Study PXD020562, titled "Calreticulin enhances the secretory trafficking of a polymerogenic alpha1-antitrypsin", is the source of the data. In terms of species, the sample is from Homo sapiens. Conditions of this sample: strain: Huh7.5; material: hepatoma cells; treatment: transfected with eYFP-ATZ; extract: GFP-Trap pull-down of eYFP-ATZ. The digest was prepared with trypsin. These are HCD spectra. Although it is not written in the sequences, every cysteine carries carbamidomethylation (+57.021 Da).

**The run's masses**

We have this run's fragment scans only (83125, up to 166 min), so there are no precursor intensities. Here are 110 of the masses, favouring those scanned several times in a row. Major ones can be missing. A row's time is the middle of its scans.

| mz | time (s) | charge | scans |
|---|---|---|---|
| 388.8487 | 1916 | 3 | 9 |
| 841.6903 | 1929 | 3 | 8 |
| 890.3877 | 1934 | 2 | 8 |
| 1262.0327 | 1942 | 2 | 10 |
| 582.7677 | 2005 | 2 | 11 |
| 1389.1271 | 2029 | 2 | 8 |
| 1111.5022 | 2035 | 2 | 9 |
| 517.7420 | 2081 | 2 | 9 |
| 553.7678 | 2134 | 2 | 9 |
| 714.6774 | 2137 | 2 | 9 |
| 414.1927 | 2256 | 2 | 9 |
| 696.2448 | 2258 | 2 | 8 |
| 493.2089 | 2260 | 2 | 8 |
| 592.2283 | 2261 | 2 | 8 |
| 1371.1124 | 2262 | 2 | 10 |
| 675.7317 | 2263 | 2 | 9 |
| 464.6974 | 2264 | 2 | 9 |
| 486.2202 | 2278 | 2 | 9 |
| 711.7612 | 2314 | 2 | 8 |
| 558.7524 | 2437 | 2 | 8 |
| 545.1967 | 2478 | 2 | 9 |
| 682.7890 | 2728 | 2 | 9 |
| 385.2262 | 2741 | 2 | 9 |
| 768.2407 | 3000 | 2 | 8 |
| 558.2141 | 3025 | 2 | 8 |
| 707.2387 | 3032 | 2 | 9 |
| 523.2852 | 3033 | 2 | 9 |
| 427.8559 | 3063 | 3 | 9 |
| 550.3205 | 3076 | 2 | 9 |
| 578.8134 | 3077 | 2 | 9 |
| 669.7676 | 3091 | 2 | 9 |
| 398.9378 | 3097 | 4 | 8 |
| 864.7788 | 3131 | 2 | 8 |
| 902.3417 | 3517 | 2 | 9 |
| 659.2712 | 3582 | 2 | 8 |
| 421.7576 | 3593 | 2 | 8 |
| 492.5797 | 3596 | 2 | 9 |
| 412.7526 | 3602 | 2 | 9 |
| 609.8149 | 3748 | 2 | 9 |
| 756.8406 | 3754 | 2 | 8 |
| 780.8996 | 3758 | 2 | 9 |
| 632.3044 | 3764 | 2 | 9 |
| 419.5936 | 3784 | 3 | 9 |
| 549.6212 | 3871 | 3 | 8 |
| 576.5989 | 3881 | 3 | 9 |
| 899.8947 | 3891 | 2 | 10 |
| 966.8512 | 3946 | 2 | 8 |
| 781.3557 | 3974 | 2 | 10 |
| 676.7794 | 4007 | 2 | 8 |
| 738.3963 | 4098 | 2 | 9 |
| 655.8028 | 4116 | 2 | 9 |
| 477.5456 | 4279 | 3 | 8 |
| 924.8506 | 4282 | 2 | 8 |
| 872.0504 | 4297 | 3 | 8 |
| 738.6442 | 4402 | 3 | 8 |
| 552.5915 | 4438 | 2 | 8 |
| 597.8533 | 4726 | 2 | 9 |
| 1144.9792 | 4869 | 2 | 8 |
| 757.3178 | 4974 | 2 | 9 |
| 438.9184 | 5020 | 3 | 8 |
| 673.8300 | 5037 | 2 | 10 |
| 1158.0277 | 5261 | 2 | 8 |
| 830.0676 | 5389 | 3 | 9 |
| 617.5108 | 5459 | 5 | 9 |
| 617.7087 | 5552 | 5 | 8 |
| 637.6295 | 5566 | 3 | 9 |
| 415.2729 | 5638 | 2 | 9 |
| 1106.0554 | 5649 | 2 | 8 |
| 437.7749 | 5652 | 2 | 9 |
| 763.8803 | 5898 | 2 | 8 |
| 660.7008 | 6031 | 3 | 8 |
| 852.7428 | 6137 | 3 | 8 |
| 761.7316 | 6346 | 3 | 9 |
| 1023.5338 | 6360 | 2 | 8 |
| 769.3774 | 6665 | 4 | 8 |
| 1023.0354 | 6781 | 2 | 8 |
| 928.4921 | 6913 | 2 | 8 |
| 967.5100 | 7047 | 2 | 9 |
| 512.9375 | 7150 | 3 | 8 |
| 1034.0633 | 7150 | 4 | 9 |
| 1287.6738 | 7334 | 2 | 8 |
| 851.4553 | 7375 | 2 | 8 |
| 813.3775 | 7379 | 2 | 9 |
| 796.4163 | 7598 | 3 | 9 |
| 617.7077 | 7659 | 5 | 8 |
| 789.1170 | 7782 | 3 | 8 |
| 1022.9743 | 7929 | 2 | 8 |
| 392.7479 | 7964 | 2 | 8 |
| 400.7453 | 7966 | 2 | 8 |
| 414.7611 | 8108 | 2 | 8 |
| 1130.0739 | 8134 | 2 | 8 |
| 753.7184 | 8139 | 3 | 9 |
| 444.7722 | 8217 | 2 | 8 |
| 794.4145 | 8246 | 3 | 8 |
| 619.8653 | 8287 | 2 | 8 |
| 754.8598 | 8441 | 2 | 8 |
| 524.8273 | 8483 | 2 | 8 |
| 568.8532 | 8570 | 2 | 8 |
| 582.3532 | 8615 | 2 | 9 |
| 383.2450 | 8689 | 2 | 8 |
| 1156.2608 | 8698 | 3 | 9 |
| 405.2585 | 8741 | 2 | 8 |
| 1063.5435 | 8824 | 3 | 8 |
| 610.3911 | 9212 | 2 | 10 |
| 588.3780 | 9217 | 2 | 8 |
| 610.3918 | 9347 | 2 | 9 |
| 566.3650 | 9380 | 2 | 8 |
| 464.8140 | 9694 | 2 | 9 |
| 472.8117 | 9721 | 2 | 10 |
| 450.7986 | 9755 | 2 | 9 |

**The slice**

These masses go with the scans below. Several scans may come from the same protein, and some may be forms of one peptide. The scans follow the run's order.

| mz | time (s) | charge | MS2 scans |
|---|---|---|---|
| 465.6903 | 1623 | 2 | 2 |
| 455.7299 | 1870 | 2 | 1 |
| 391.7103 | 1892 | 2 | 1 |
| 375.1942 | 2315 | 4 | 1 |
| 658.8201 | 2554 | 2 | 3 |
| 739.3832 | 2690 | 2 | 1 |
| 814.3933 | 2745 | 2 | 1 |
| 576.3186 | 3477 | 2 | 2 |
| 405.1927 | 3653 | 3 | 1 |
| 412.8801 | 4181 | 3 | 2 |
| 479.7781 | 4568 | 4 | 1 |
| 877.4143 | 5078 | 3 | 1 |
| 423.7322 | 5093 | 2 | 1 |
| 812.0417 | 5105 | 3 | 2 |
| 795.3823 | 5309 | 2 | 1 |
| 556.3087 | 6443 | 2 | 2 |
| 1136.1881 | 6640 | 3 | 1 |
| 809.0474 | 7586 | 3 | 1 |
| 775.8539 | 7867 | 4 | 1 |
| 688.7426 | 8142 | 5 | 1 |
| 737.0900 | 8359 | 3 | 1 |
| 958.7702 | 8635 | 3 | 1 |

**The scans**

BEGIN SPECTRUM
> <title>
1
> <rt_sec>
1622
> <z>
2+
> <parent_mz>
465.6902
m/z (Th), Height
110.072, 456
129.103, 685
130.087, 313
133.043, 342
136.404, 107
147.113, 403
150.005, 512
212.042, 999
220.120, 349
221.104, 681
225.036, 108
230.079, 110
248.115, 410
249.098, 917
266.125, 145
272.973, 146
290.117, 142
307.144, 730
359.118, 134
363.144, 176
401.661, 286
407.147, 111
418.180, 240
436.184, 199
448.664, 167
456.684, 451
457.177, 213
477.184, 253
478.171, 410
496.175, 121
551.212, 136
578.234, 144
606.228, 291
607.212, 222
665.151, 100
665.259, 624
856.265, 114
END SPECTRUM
Marked peaks:
147.11	y1 +K
307.14	y2 +C
436.18	y3 +E
551.21	y4 +D
665.26	y5 +N
401.66	y6^2 +H
266.13	b2 +QH
129.10	y1-H2O
130.09	y1-NH3
290.12	y2-NH3
418.18	y3-H2O
248.12	b2-H2O
249.10	b2-NH3
363.14	b3-NH3
477.18	b4-H2O
478.17	b4-NH3
606.23	b5-H2O
607.21	b5-NH3
456.68	parent-H2O^2
457.18	parent-NH3^2
230.08	internal ND
359.12	internal NDE
110.07	imm(H)
133.04	imm(C(cam))
Interpretation: QHNDECK
Estimated probability: 99%
Alternatives: none
From: Flap endonuclease 1 (FEN1, P39748)

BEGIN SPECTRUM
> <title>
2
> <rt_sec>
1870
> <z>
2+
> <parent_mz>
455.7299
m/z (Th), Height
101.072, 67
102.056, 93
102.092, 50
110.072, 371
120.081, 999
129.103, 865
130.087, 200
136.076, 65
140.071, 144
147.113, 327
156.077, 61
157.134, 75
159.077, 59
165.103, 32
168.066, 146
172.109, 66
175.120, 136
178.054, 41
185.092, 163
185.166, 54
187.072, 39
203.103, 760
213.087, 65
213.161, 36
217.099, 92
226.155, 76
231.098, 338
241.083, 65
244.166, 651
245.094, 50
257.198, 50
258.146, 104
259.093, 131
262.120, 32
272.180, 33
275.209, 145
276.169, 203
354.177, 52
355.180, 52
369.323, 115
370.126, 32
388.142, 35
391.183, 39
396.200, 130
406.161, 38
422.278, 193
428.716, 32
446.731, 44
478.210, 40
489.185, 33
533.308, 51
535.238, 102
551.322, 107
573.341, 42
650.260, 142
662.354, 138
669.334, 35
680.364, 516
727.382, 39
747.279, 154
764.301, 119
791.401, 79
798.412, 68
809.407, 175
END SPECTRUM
Marked peaks:
147.11	y1 +K
275.21	y2 +K
422.28	y3 +F
551.32	y4 +E
680.36	y5 +E
809.41	y6 +E
231.10	b2 +TE
489.19	b4 +EE
129.10	y1-H2O
130.09	y1-NH3
257.20	y2-H2O
533.31	y4-H2O
662.35	y5-H2O
791.40	y6-H2O
396.20	y6-H2O^2
213.09	b2-H2O
203.10	a2
446.73	parent-H2O^2
241.08	internal EE-H2O
259.09	internal EE
276.17	internal FK
406.16	internal EEF
102.06	imm(E)
120.08	imm(F)
Interpretation: TEEEFKK
Estimated probability: 99%
Alternatives: none
From: Protein disulfide-isomerase A3 (PDIA3, P30101) (or a close relative)

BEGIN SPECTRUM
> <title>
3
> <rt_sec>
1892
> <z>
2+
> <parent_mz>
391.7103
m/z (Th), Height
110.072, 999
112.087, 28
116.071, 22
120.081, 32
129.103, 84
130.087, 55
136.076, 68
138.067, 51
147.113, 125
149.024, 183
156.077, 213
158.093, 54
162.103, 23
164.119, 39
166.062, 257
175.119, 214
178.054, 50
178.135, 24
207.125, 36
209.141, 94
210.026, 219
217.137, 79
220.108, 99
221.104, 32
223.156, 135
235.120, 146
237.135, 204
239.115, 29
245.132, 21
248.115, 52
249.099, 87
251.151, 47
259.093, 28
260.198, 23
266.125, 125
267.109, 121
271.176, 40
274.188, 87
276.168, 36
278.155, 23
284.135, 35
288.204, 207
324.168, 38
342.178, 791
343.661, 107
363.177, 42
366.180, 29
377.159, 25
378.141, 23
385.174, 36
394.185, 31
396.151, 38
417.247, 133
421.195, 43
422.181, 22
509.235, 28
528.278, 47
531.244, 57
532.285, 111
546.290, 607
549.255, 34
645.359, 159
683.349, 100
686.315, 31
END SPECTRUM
Marked peaks:
147.11	y1 +K
645.36	y6
266.13	b2 +HQ
129.10	y1-H2O
130.09	y1-NH3
248.12	b2-H2O
249.10	b2-NH3
245.13	b5-H2O^2
110.07	imm(H)
Interpretation: HQAIGEK
Estimated probability: 85%
Alternatives: none
From: Myosin-IIIa (MYO3A, Q8NEV4) (or a close relative)

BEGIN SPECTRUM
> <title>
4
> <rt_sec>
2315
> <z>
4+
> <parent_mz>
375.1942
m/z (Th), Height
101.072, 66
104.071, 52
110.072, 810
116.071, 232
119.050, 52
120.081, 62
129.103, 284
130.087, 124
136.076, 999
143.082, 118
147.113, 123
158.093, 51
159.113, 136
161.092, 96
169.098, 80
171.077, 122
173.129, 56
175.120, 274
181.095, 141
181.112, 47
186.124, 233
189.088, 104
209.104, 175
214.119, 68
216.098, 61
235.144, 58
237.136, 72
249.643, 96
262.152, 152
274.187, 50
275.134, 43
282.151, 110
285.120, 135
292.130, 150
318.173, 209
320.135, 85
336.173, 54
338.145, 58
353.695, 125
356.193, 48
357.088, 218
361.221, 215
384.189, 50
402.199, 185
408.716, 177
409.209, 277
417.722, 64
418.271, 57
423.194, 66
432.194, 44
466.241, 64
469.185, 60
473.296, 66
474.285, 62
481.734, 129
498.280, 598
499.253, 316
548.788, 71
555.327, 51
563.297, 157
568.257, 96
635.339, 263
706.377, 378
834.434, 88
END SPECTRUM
Marked peaks:
175.12	y1 +R
262.15	y2 +S
361.22	y3 +V
181.11	y3^2
498.28	y4 +H
249.64	y4^2
635.34	y5 +H
318.17	y5^2
706.38	y6 +A
353.70	y6^2
834.43	y7 +Q
417.72	y7^2
499.25	y8^2 +Y
548.79	y9^2 +V
189.09	b2 +ST
402.20	b4 +NV
158.09	y1-NH3
408.72	y7-H2O^2
409.21	y7-NH3^2
171.08	b2-H2O
285.12	b3-H2O
384.19	b4-H2O
161.09	a2
275.13	a3
186.12	internal NV-CO
209.10	internal AH
214.12	internal NV
216.10	internal TN
237.14	internal HV
292.13	internal YQ
101.07	imm(Q)
110.07	imm(H)
136.08	imm(Y)
Interpretation: STNVVYQAHHVSR
Estimated probability: 99%
Alternatives: none
From: Bifunctional 3'-phosphoadenosine 5'-phosphosulfate synthase 2 (PAPSS2, O95340)

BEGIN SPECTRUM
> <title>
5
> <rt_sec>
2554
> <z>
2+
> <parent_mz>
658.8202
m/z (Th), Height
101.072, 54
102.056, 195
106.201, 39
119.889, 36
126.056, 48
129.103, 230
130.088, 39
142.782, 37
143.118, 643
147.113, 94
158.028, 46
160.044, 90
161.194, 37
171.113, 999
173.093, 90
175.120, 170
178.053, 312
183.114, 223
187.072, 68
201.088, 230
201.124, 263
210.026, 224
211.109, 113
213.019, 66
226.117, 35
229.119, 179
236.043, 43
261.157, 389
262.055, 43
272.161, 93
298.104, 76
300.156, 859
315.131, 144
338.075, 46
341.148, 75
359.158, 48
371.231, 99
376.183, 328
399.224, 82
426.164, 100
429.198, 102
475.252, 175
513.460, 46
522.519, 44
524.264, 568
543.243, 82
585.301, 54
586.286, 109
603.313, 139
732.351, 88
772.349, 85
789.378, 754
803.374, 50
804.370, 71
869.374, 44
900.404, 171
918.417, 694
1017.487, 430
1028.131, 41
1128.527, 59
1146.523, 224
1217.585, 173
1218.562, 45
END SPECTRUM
Marked peaks:
147.11	y1 +K
261.16	y2 +N
376.18	y3 +D
475.25	y4 +V
603.31	y5 +Q
732.35	y6 +E
789.38	y7 +G
918.42	y8 +E
1017.49	y9 +V
1146.52	y10 +E
171.11	b2 +VA
300.16	b3 +E
399.22	b4 +V
129.10	y1-H2O
130.09	y1-NH3
359.16	y3-NH3
585.30	y5-H2O
586.29	y5-NH3
772.35	y7-NH3
900.40	y8-H2O
1128.53	y10-H2O
143.12	a2
272.16	a3
371.23	a4
173.09	internal AE-CO
187.07	internal EG
201.09	internal AE
201.12	internal EV-CO
211.11	internal EV-H2O
229.12	internal EV
315.13	internal GEQ
429.20	internal AEVE
101.07	imm(Q)
102.06	imm(E)
Interpretation: VAEVEGEQVDNK
Estimated probability: 99%
Alternatives: none
From: Mitochondrial proton/calcium exchanger protein (LETM1, O95202)

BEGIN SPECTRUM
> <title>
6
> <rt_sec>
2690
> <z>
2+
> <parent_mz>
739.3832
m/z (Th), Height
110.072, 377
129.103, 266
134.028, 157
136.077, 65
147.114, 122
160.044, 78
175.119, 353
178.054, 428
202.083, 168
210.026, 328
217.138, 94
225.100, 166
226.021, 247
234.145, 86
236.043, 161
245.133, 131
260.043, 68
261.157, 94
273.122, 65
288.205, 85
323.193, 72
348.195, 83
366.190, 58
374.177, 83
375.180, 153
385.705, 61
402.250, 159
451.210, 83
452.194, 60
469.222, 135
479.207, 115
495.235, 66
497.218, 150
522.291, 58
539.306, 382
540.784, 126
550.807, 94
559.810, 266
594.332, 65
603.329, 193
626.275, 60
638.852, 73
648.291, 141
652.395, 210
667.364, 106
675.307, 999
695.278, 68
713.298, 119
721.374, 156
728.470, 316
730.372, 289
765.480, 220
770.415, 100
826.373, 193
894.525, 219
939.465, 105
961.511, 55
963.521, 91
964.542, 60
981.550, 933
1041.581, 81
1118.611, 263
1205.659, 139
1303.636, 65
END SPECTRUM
Marked peaks:
175.12	y1 +R
288.21	y2 +L
402.25	y3 +N
539.31	y4 +H
652.40	y5 +I
765.48	y6 +L
894.53	y7 +E
981.55	y8 +S
1118.61	y9 +H
559.81	y9^2
1205.66	y10 +S
603.33	y10^2
638.85	y11^2 +A
667.36	y12^2 +G
202.08	b3 +SGG
273.12	b4 +A
497.22	b6 +SH
713.30	b8 +SE
826.37	b9 +L
939.47	b10 +I
1303.64	b13 +HNL
522.29	y4-NH3
963.52	y8-H2O
964.54	y8-NH3
550.81	y9-H2O^2
594.33	y10-H2O^2
479.21	b6-H2O
695.28	b8-H2O
469.22	a6
730.37	parent-H2O^2
225.10	internal SH
110.07	imm(H)
Interpretation: SGGASHSELIHNLR
Estimated probability: 90%
Alternatives: none
From: Protein-L-isoaspartate(D-aspartate) O-methyltransferase (PCMT1, P22061)

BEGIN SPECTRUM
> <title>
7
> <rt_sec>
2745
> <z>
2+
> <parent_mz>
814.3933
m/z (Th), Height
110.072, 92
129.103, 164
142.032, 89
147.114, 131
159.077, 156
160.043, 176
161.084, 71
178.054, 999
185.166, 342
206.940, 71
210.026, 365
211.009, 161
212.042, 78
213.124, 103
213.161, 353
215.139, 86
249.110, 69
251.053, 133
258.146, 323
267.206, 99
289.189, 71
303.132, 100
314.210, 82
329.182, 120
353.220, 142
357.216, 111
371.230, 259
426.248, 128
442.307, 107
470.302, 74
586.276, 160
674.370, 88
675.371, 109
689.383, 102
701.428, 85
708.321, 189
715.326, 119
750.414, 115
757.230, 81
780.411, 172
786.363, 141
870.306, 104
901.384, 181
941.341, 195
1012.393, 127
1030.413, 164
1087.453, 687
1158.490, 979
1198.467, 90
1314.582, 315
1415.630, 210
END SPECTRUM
Marked peaks:
147.11	y1 +K
289.19	y3 +AA
426.25	y4 +H
586.28	y5 +C
715.33	y6 +E
786.36	y7 +A
901.38	y8 +D
1087.45	y10 +GE
1158.49	y11 +A
1314.58	y13 +GV
1415.63	y14 +T
708.32	y14^2
213.16	b2 +VL
314.21	b3 +T
371.23	b4 +G
470.30	b5 +V
129.10	y1-H2O
353.22	b4-H2O
185.17	a2
442.31	a5
159.08	internal TG
215.14	internal LT
258.15	internal TGV
329.18	internal TGVA
110.07	imm(H)
Interpretation: VLTGVAGEDAECHAAK
Estimated probability: 99%
Alternatives: none
From: Importin-7 (IPO7, O95373)

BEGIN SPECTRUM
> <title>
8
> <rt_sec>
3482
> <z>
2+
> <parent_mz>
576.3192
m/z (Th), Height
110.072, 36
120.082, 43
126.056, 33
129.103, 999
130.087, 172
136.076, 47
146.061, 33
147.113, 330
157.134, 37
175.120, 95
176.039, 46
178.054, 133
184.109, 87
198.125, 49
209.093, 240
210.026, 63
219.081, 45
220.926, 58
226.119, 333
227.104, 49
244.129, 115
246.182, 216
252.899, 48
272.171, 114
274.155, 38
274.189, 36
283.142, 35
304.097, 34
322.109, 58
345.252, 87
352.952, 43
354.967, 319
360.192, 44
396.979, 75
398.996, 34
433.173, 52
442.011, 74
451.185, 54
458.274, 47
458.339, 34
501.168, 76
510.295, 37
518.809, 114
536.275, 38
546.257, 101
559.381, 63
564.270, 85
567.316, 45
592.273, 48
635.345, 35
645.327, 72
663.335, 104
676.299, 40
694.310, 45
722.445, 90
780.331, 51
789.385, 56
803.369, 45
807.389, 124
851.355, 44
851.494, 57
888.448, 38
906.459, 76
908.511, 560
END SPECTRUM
Marked peaks:
147.11	y1 +K
246.18	y2 +V
345.25	y3 +V
458.34	y4 +L
559.38	y5 +T
722.45	y6 +Y
851.49	y7 +E
908.51	y8 +G
518.81	y9^2 +K
244.13	b2 +DK
694.31	b6
807.39	b7 +L
906.46	b8 +V
129.10	y1-H2O
130.09	y1-NH3
510.30	y9-NH3^2
226.12	b2-H2O
227.10	b2-NH3
283.14	b3-H2O
676.30	b6-H2O
789.39	b7-H2O
888.45	b8-H2O
567.32	parent-H2O^2
451.19	internal GEYT
136.08	imm(Y)
Interpretation: DKGEYTLVVK
Estimated probability: 99%
Alternatives: none
From: Filamin-A (FLNA, P21333)

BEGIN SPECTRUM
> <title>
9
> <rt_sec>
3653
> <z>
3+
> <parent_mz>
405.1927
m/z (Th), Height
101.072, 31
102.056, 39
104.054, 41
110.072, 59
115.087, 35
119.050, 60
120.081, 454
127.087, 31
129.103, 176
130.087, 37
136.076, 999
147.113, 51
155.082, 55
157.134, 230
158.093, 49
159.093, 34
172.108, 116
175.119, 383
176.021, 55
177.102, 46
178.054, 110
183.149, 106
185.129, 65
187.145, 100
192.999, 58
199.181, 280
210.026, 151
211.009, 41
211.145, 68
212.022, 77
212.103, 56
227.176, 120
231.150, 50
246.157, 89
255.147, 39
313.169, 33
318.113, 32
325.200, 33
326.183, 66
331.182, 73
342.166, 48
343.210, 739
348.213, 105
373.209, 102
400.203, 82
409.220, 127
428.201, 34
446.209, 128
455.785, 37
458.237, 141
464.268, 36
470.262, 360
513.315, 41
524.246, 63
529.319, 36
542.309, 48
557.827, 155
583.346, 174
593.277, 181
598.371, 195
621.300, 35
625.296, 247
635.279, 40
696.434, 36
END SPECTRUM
Marked peaks:
175.12	y1 +R
246.16	y2 +A
343.21	y3 +P
172.11	y3^2
458.24	y4 +D
621.30	y5 +Y
331.18	b3 +KAM
446.21	b4 +D
593.28	b5 +F
158.09	y1-NH3
325.20	y3-H2O
326.18	y3-NH3
313.17	b3-H2O
428.20	b4-H2O
318.11	internal AMD
104.05	imm(M)
120.08	imm(F)
136.08	imm(Y)
Interpretation: KAMDFYDPAR
Estimated probability: 99%
Alternatives: none
From: Bifunctional 3'-phosphoadenosine 5'-phosphosulfate synthase 2 (PAPSS2, O95340)

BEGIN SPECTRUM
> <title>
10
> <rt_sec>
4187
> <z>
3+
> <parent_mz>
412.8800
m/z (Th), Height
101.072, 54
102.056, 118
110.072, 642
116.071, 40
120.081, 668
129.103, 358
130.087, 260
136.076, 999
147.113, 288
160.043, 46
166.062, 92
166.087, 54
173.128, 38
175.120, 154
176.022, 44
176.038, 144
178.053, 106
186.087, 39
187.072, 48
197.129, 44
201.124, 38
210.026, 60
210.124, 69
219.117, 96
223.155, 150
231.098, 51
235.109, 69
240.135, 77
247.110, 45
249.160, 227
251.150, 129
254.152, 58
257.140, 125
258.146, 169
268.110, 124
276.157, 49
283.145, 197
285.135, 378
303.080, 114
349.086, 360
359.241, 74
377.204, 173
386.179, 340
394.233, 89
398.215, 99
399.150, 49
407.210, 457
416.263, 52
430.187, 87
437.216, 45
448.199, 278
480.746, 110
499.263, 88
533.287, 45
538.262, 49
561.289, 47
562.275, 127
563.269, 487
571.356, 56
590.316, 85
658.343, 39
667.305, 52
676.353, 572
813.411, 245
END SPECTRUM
Marked peaks:
147.11	y1 +K
276.16	y2 +E
377.20	y3 +T
563.27	y5 +GE
676.35	y6 +I
813.41	y7 +H
407.21	y7^2
480.75	y8^2 +F
562.28	y9^2 +Y
561.29	b4
129.10	y1-H2O
130.09	y1-NH3
258.15	y2-H2O
658.34	y6-H2O
249.16	a2
533.29	a4
187.07	internal GE
223.16	internal HI-CO
231.10	internal ET
251.15	internal HI
257.14	internal FH-CO
285.14	internal FH
437.22	internal HIGE
448.20	internal YFH
102.06	imm(E)
110.07	imm(H)
120.08	imm(F)
136.08	imm(Y)
Interpretation: LYFHIGETEK
Estimated probability: 99%
Alternatives: none
From: Transmembrane emp24 domain-containing protein 9 (TMED9, Q9BVK6) (or a close relative)

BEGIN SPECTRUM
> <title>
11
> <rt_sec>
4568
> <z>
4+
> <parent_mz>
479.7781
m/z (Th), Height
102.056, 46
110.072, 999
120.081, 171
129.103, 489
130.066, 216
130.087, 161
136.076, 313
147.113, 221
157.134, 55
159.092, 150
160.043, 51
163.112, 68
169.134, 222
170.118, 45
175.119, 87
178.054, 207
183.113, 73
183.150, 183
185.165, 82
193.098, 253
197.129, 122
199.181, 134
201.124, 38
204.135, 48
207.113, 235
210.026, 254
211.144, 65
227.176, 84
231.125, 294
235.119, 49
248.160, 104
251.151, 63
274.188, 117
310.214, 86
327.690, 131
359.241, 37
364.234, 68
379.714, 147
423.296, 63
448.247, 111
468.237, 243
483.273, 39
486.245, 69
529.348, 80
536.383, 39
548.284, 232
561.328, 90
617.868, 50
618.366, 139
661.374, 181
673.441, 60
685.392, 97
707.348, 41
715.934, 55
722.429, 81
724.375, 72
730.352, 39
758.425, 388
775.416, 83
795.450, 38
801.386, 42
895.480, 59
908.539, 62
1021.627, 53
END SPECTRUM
Marked peaks:
147.11	y1 +K
248.16	y2 +T
548.28	y5 +GGW
661.37	y6 +L
758.43	y7 +P
379.71	y7^2
895.48	y8 +H
448.25	y8^2
561.33	y10^2 +LL
617.87	y11^2 +L
715.93	y13^2 +PV
486.25	b4
795.45	b7 +PVL
908.54	b8 +L
1021.63	b9 +L
129.10	y1-H2O
130.09	y1-NH3
468.24	b4-H2O
193.10	a2
169.13	internal PV-CO
183.15	internal PL-CO
197.13	internal PV
199.18	internal LL-CO
211.14	internal PL
227.18	internal LL
235.12	internal HP
251.15	internal LH
310.21	internal PVL
364.23	internal LLH
423.30	internal PVLL
536.38	internal PVLLL
673.44	internal PVLLLH
110.07	imm(H)
136.08	imm(Y)
159.09	imm(W)
Interpretation: GYKHPVLLLHPLGGWTK
Estimated probability: 99%
Alternatives: none
From: Bifunctional 3'-phosphoadenosine 5'-phosphosulfate synthase 2 (PAPSS2, O95340)

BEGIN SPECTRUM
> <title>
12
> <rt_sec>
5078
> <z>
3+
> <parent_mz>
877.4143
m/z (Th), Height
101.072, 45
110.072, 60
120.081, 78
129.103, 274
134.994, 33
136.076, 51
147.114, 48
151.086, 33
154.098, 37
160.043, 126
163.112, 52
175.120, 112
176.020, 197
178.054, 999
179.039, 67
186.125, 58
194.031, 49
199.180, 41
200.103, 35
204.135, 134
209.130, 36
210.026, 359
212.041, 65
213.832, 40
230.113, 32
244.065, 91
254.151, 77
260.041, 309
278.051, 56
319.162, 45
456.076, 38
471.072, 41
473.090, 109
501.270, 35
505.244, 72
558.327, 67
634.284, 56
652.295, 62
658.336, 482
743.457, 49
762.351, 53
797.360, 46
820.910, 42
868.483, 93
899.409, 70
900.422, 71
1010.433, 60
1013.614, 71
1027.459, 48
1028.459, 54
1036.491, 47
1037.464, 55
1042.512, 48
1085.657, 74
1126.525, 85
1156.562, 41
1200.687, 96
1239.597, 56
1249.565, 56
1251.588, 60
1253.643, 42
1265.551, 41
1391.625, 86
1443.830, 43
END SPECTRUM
Marked peaks: no assignments
Interpretation: no confident match

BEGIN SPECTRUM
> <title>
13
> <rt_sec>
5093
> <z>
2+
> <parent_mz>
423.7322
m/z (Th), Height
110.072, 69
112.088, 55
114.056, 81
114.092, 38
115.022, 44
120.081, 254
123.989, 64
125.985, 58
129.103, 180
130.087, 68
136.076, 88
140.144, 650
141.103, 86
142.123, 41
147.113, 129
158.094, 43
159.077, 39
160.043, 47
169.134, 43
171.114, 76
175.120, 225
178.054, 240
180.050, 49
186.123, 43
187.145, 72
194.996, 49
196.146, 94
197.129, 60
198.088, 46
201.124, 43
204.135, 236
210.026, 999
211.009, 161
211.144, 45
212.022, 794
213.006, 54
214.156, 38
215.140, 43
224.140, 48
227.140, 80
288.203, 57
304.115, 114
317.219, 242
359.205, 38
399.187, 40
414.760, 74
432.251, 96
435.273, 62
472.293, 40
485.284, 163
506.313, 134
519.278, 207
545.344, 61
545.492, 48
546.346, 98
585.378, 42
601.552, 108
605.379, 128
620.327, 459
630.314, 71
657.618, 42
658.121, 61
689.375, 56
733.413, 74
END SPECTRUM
Marked peaks:
147.11	y1 +K
204.14	y2 +G
317.22	y3 +L
432.25	y4 +D
519.28	y5 +S
620.33	y6 +T
733.41	y7 +L
114.06	b1 +[+42.0106]-A
227.14	b2 +L
129.10	y1-H2O
130.09	y1-NH3
186.12	y2-H2O
304.12	internal TSD
Interpretation: [+42.0106]-ALTSDLGK
Estimated probability: 99%
Alternatives: none
From: Sulfotransferase 1C2 (SULT1C2, O00338)

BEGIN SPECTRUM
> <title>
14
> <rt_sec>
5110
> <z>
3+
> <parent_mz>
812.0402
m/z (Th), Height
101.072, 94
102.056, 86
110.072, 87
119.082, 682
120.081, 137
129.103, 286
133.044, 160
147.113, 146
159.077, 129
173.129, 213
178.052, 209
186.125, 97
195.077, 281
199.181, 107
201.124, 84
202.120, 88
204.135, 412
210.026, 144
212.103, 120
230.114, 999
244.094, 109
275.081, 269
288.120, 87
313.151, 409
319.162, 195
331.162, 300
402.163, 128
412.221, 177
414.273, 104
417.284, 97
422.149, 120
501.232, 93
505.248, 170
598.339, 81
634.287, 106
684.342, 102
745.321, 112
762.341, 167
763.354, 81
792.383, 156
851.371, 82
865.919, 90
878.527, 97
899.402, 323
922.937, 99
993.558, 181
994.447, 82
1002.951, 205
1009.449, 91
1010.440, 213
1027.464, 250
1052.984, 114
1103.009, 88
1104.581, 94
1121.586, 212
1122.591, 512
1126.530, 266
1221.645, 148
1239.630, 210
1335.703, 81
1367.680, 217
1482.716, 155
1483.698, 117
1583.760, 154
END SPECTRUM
Marked peaks:
147.11	y1 +K
204.14	y2 +G
319.16	y3 +D
505.25	y4 +W
634.29	y5 +E
762.34	y6 +Q
899.40	y7 +H
1027.46	y8 +Q
1126.53	y9 +V
1239.63	y10 +L
1367.68	y12 +GA
684.34	y12^2
1482.72	y13 +D
1583.76	y14 +T
792.38	y14^2
865.92	y15^2 +F
922.94	y16^2 +N
1002.95	y17^2 +C
1103.01	y19^2 +TV
230.11	b2 +TQ
331.16	b3 +T
851.37	b7
129.10	y1-H2O
186.13	y2-H2O
745.32	y6-NH3
1009.45	y8-H2O
1010.44	y8-NH3
994.45	y17-NH3^2
212.10	b2-H2O
313.15	b3-H2O
412.22	b4-H2O
202.12	a2
173.13	internal TV-CO
201.12	internal TV
244.09	internal DGA
275.08	internal CN
422.15	internal CNF
101.07	imm(Q)
102.06	imm(E)
110.07	imm(H)
120.08	imm(F)
133.04	imm(C(cam))
Interpretation: TQTVCNFTDGALVQHQEWDGK
Estimated probability: 99%
Alternatives: none
From: Fatty acid-binding protein 5 (FABP5, Q01469) (or a close relative)

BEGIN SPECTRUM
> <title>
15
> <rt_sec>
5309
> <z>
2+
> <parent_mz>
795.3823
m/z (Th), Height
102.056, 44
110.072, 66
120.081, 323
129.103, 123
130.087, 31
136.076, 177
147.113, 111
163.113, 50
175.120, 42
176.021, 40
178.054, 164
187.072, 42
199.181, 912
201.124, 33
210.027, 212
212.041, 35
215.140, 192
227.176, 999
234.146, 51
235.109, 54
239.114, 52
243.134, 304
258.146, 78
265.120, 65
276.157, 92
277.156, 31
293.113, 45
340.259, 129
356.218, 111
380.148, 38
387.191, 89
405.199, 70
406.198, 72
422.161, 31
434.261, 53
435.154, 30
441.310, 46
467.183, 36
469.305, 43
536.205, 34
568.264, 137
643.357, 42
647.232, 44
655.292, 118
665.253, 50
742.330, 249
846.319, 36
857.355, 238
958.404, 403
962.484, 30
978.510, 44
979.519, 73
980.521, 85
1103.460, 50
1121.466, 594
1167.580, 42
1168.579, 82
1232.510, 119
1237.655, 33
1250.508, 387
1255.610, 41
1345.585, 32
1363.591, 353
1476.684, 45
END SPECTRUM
Marked peaks:
147.11	y1 +K
276.16	y2 +E
405.20	y3 +E
568.26	y4 +Y
655.29	y5 +S
742.33	y6 +S
857.36	y7 +D
958.40	y8 +T
1121.47	y9 +Y
1250.51	y10 +E
1363.59	y11 +L
1476.68	y12 +L
227.18	b2 +LL
340.26	b3 +L
469.31	b4 +E
129.10	y1-H2O
130.09	y1-NH3
258.15	y2-H2O
387.19	y3-H2O
1103.46	y9-H2O
1232.51	y10-H2O
1345.59	y11-H2O
199.18	a2
441.31	a4
215.14	internal LE-CO
243.13	internal LE
265.12	internal YT
293.11	internal EY
356.22	internal LLE
380.15	internal YTD
406.20	internal LEY
102.06	imm(E)
136.08	imm(Y)
Interpretation: LLLEYTDSSYEEK
Estimated probability: 99%
Alternatives: none
From: Glutathione S-transferase Mu 1 (GSTM1, P09488) (or a close relative)

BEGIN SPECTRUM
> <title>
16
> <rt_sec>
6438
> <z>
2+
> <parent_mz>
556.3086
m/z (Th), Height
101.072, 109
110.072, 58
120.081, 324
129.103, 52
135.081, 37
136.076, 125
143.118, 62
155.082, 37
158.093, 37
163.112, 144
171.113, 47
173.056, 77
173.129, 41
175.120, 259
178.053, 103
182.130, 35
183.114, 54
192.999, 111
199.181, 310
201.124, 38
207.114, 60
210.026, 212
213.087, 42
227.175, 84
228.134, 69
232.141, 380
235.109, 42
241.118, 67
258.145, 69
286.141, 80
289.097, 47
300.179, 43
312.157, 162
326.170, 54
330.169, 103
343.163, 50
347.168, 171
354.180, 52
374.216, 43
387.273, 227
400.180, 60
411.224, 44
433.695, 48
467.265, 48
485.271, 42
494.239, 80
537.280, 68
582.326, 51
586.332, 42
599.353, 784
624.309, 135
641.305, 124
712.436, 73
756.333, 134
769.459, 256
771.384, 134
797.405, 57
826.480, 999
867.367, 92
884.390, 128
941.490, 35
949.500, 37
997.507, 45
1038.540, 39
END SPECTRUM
Marked peaks:
175.12	y1 +R
387.27	y3 +IV
599.35	y5 +PD
300.18	y5^2
712.44	y6 +L
769.46	y7 +G
826.48	y8 +G
173.06	b2 +DG
286.14	b3 +L
343.16	b4 +G
400.18	b5 +G
158.09	y1-NH3
485.27	y4-NH3
582.33	y5-NH3
258.15	a3
143.12	internal GL-CO
171.11	internal GL
213.09	internal PD
228.13	internal GLG
326.17	internal LPD
Interpretation: DGLGGLPDIVR
Estimated probability: 99%
Alternatives: none
From: Ubiquitin carboxyl-terminal hydrolase 5 (USP5, P45974)

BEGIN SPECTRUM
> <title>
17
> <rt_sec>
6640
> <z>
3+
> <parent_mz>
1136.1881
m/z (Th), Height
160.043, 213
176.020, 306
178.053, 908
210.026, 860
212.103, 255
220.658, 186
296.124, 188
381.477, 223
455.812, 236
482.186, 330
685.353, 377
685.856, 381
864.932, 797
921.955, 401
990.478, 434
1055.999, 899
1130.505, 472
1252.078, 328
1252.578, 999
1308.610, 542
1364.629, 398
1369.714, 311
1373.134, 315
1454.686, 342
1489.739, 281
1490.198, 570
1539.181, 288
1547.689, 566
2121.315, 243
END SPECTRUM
Marked peaks:
1369.71	y11
685.35	y11^2
864.93	y14^2 +PFD
921.96	y15^2 +N
990.48	y16^2 +H
1056.00	y17^2 +M
1252.08	y20^2 +NYD
1308.61	y21^2 +L
1373.13	y22^2 +Q[+0.9840]
1454.69	y23^2 +Y
1490.20	y24^2 +A
1547.69	y25^2 +D
212.10	b2 +NP
1364.63	y22-NH3^2
1539.18	y25-NH3^2
296.12	b3-NH3
482.19	b5-NH3
1130.51	parent-NH3^3
685.86	y11^2+i
Interpretation: NPTDAYQ[+0.9840]LNYDMHNPFDICAASYRPIYR
Estimated probability: 80%
Alternatives: NPTDAYQLN[+0.9840]YDMHNPFDICAASYRPIYR, probability 5%
Positional isomers that this scan does not fully resolve.
From: Coatomer subunit alpha (COPA, P53621)

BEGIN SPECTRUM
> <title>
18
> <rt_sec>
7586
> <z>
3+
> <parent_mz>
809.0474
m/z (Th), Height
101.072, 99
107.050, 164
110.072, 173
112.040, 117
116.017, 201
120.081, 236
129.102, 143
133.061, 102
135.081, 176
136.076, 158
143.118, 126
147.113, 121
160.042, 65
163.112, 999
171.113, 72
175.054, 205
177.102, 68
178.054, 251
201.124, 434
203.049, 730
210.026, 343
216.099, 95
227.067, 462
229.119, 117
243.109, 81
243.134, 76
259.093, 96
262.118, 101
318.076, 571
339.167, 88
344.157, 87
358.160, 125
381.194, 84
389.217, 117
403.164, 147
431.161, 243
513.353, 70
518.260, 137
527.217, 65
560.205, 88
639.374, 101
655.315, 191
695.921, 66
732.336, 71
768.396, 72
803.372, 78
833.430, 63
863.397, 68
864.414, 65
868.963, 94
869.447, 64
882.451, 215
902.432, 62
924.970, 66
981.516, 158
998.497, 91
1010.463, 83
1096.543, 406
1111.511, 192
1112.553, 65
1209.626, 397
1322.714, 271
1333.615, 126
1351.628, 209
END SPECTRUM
Marked peaks:
147.11	y1 +K
389.22	y3 +NQ
518.26	y4 +E
655.32	y5 +H
768.40	y6 +L
882.45	y7 +N
981.52	y8 +V
1096.54	y9 +D
1209.63	y10 +L
1322.71	y11 +L
833.43	y14^2 +TNQ
868.96	y15^2 +A
203.05	b1 +[+42.0106]-C
318.08	b2 +D
431.16	b3 +I
560.21	b4 +E
129.10	y1-H2O
924.97	y16-NH3^2
1010.46	b17-NH3^2
175.05	a1
403.16	a3
803.37	parent-NH3^3
201.12	internal DI-CO
216.10	internal TN
229.12	internal DI
243.11	internal NQ
243.13	internal IE
259.09	internal EE
344.16	internal TNQ
358.16	internal DIE
101.07	imm(Q)
110.07	imm(H)
Interpretation: [+42.0106]-CDIEEATNQLLDVNLHENQK
Estimated probability: 99%
Alternatives: none
From: tRNA (guanine(6)-N(2))-methyltransferase THUMP3 (THUMPD3, Q9BV44)

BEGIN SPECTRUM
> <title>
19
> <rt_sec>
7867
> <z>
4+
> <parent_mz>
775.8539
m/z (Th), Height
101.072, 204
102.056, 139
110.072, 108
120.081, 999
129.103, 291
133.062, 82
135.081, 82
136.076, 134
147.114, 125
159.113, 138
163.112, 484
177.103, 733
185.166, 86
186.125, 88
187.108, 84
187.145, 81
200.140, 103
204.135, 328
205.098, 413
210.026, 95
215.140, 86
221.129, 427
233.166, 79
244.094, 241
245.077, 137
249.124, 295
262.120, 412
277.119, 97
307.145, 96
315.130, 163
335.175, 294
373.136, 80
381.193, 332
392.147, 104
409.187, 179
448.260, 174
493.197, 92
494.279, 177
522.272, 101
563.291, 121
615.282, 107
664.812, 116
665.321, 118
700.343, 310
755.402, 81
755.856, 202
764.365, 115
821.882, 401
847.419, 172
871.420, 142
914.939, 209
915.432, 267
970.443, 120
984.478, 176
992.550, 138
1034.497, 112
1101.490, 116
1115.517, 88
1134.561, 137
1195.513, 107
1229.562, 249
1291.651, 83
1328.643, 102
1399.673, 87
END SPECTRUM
Marked peaks:
147.11	y1 +K
204.14	y2 +G
335.18	y3 +M
448.26	y4 +I
563.29	y5 +D
700.34	y6 +H
847.42	y7 +F
984.48	y8 +H
1115.52	y9 +M
1229.56	y10 +N
615.28	y10^2
1328.64	y11 +V
664.81	y11^2
1399.67	y12 +A
764.37	y13^2 +Q
821.88	y14^2 +D
871.42	y15^2 +V
914.94	y16^2 +S
205.10	b2 +GF
262.12	b3 +G
409.19	b4 +F
522.27	b5 +I
129.10	y1-H2O
186.13	y2-H2O
187.11	y2-NH3
755.86	y13-NH3^2
970.44	y17-NH3^2
1034.50	y18-H2O^2
177.10	a2
381.19	a4
494.28	a5
187.15	internal IT-CO
215.14	internal IT
221.13	internal TF-CO
244.09	internal DQ
245.08	internal ED
249.12	internal TF
277.12	internal FE
315.13	internal DQA
373.14	internal DEQ
392.15	internal FED
493.20	internal TFED
101.07	imm(Q)
102.06	imm(E)
110.07	imm(H)
120.08	imm(F)
915.43	y16^2+i
Interpretation: GFGFITFEDEQSVDQAVNMHFHDIMGK at M+1
Estimated probability: 70%
Alternatives: GFGFITFEDEQ[+0.9840]SVDQAVNMHFHDIMGK, probability 20%
Either deamidation, or the instrument picked a heavier isotope.
From: DAZ-associated protein 1 (DAZAP1, Q96EP5)

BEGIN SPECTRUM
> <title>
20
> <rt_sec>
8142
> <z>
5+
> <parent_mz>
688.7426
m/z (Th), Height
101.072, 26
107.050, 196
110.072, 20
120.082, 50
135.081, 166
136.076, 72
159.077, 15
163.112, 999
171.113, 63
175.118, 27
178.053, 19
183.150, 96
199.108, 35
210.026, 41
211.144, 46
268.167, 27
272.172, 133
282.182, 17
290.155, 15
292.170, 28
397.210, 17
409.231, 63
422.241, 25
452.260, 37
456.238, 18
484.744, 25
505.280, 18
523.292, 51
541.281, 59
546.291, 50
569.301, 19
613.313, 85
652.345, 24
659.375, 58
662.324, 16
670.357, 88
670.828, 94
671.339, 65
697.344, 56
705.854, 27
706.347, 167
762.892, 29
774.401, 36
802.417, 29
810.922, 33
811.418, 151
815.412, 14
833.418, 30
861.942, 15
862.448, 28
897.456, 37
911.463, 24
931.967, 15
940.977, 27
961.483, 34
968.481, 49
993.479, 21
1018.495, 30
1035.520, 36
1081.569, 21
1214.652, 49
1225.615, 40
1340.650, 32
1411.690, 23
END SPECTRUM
Marked peaks: no assignments
Interpretation: unknown

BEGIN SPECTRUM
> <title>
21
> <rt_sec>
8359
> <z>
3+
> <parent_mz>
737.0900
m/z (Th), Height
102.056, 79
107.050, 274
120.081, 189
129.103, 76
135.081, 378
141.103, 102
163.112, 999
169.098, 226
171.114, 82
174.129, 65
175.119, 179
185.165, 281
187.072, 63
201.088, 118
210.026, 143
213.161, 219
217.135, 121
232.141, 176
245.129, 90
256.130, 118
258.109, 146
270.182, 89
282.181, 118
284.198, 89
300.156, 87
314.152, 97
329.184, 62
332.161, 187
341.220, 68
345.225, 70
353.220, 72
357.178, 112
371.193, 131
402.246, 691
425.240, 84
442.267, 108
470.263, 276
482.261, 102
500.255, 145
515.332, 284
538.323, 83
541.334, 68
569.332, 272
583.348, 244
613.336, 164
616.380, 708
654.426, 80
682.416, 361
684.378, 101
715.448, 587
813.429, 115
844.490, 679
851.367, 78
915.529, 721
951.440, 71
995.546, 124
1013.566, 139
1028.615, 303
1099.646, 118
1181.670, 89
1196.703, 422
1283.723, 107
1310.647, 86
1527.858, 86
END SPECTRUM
Marked peaks:
175.12	y1 +R
232.14	y2 +G
345.23	y3 +I
402.25	y4 +G
515.33	y5 +L
616.38	y6 +T
715.45	y7 +V
844.49	y8 +E
915.53	y9 +A
1028.62	y10 +L
1099.65	y11 +A
1196.70	y12 +P
1527.86	y15 +PFS
213.16	b2 +VL
270.18	b3 +G
470.26	b5 +EA
569.33	b6 +V
682.42	b7 +L
1013.57	b10 +PFS
1181.67	b12 +PA
185.17	a2
442.27	a5
541.33	a6
141.10	internal PA-CO
169.10	internal PA
171.11	internal LG
187.07	internal GE
201.09	internal EA
217.14	internal PF-CO
245.13	internal PF
256.13	internal SPA
258.11	internal GEA
282.18	internal PAL
284.20	internal AVL
300.16	internal LGE
314.15	internal PFS-H2O
332.16	internal PFS
341.22	internal LGIG
353.22	internal PALA
357.18	internal GEAV
371.19	internal LGEA
482.26	internal PALAE
500.26	internal PFSPA
613.34	internal PFSPAL
102.06	imm(E)
120.08	imm(F)
Interpretation: VLGEAVLPFSPALAEVTLGIGR
Estimated probability: 99%
Alternatives: none
From: Cell cycle checkpoint control protein RAD9A (RAD9A, Q99638)

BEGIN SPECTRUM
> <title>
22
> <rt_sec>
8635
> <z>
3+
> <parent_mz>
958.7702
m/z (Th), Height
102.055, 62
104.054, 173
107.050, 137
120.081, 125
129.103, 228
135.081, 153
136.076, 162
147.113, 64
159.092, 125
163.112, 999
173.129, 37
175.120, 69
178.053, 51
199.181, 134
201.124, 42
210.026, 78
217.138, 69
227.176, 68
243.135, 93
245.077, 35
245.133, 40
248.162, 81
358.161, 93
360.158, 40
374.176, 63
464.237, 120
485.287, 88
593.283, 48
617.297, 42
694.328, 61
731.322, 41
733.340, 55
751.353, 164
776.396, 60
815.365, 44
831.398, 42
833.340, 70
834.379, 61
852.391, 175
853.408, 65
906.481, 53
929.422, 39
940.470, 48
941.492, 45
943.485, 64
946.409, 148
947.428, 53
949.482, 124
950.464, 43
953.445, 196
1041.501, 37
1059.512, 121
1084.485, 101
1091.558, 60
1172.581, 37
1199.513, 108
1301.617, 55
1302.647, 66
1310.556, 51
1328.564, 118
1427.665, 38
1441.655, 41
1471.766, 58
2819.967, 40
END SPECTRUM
Marked peaks: no assignments
Interpretation: no reliable match

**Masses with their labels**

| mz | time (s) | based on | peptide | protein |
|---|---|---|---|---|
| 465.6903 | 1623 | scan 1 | QHNDECK | FEN1 |
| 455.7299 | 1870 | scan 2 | TEEEFKK | PDIA3 (or a close relative) |
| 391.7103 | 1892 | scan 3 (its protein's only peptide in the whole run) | HQAIGEK | MYO3A (or a close relative) (rests on one peptide) |
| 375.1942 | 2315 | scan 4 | STNVVYQAHHVSR | PAPSS2 |
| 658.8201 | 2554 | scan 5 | VAEVEGEQVDNK | LETM1 |
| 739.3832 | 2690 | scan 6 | SGGASHSELIHNLR | PCMT1 |
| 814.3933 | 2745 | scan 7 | VLTGVAGEDAECHAAK | IPO7 |
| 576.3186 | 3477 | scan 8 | DKGEYTLVVK | FLNA |
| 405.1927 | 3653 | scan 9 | KAMDFYDPAR | PAPSS2 |
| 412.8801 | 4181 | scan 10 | LYFHIGETEK | TMED9 (or a close relative) |
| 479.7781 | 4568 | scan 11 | GYKHPVLLLHPLGGWTK | PAPSS2 |
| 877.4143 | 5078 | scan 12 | unknown | - |
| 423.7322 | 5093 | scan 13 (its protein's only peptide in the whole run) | [+42.0106]-ALTSDLGK | SULT1C2 (rests on one peptide) |
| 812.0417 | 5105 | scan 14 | TQTVCNFTDGALVQHQEWDGK | FABP5 (or a close relative) |
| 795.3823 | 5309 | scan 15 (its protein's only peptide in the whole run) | LLLEYTDSSYEEK | GSTM1 (or a close relative) (rests on one peptide) |
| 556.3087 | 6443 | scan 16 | DGLGGLPDIVR | USP5 |
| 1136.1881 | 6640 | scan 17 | NPTDAYQ[+0.9840]LNYDMHNPFDICAASYRPIYR (site uncertain) | COPA |
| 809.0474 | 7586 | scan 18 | [+42.0106]-CDIEEATNQLLDVNLHENQK | THUMPD3 |
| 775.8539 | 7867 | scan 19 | GFGFITFEDEQSVDQAVNMHFHDIMGK at M+1 (uncertain) | DAZAP1 |
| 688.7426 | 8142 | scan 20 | unknown | - |
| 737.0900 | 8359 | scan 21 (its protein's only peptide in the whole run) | VLGEAVLPFSPALAEVTLGIGR | RAD9A (rests on one peptide) |
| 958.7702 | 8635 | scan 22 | unknown | - |

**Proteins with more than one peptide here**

- Scans 4, 9 and 11: 3 peptides of Bifunctional 3'-phosphoadenosine 5'-phosphosulfate synthase 2 (PAPSS2, O95340). These scans cover residues 15-27, 433-449 and 560-569 of its 614 residues.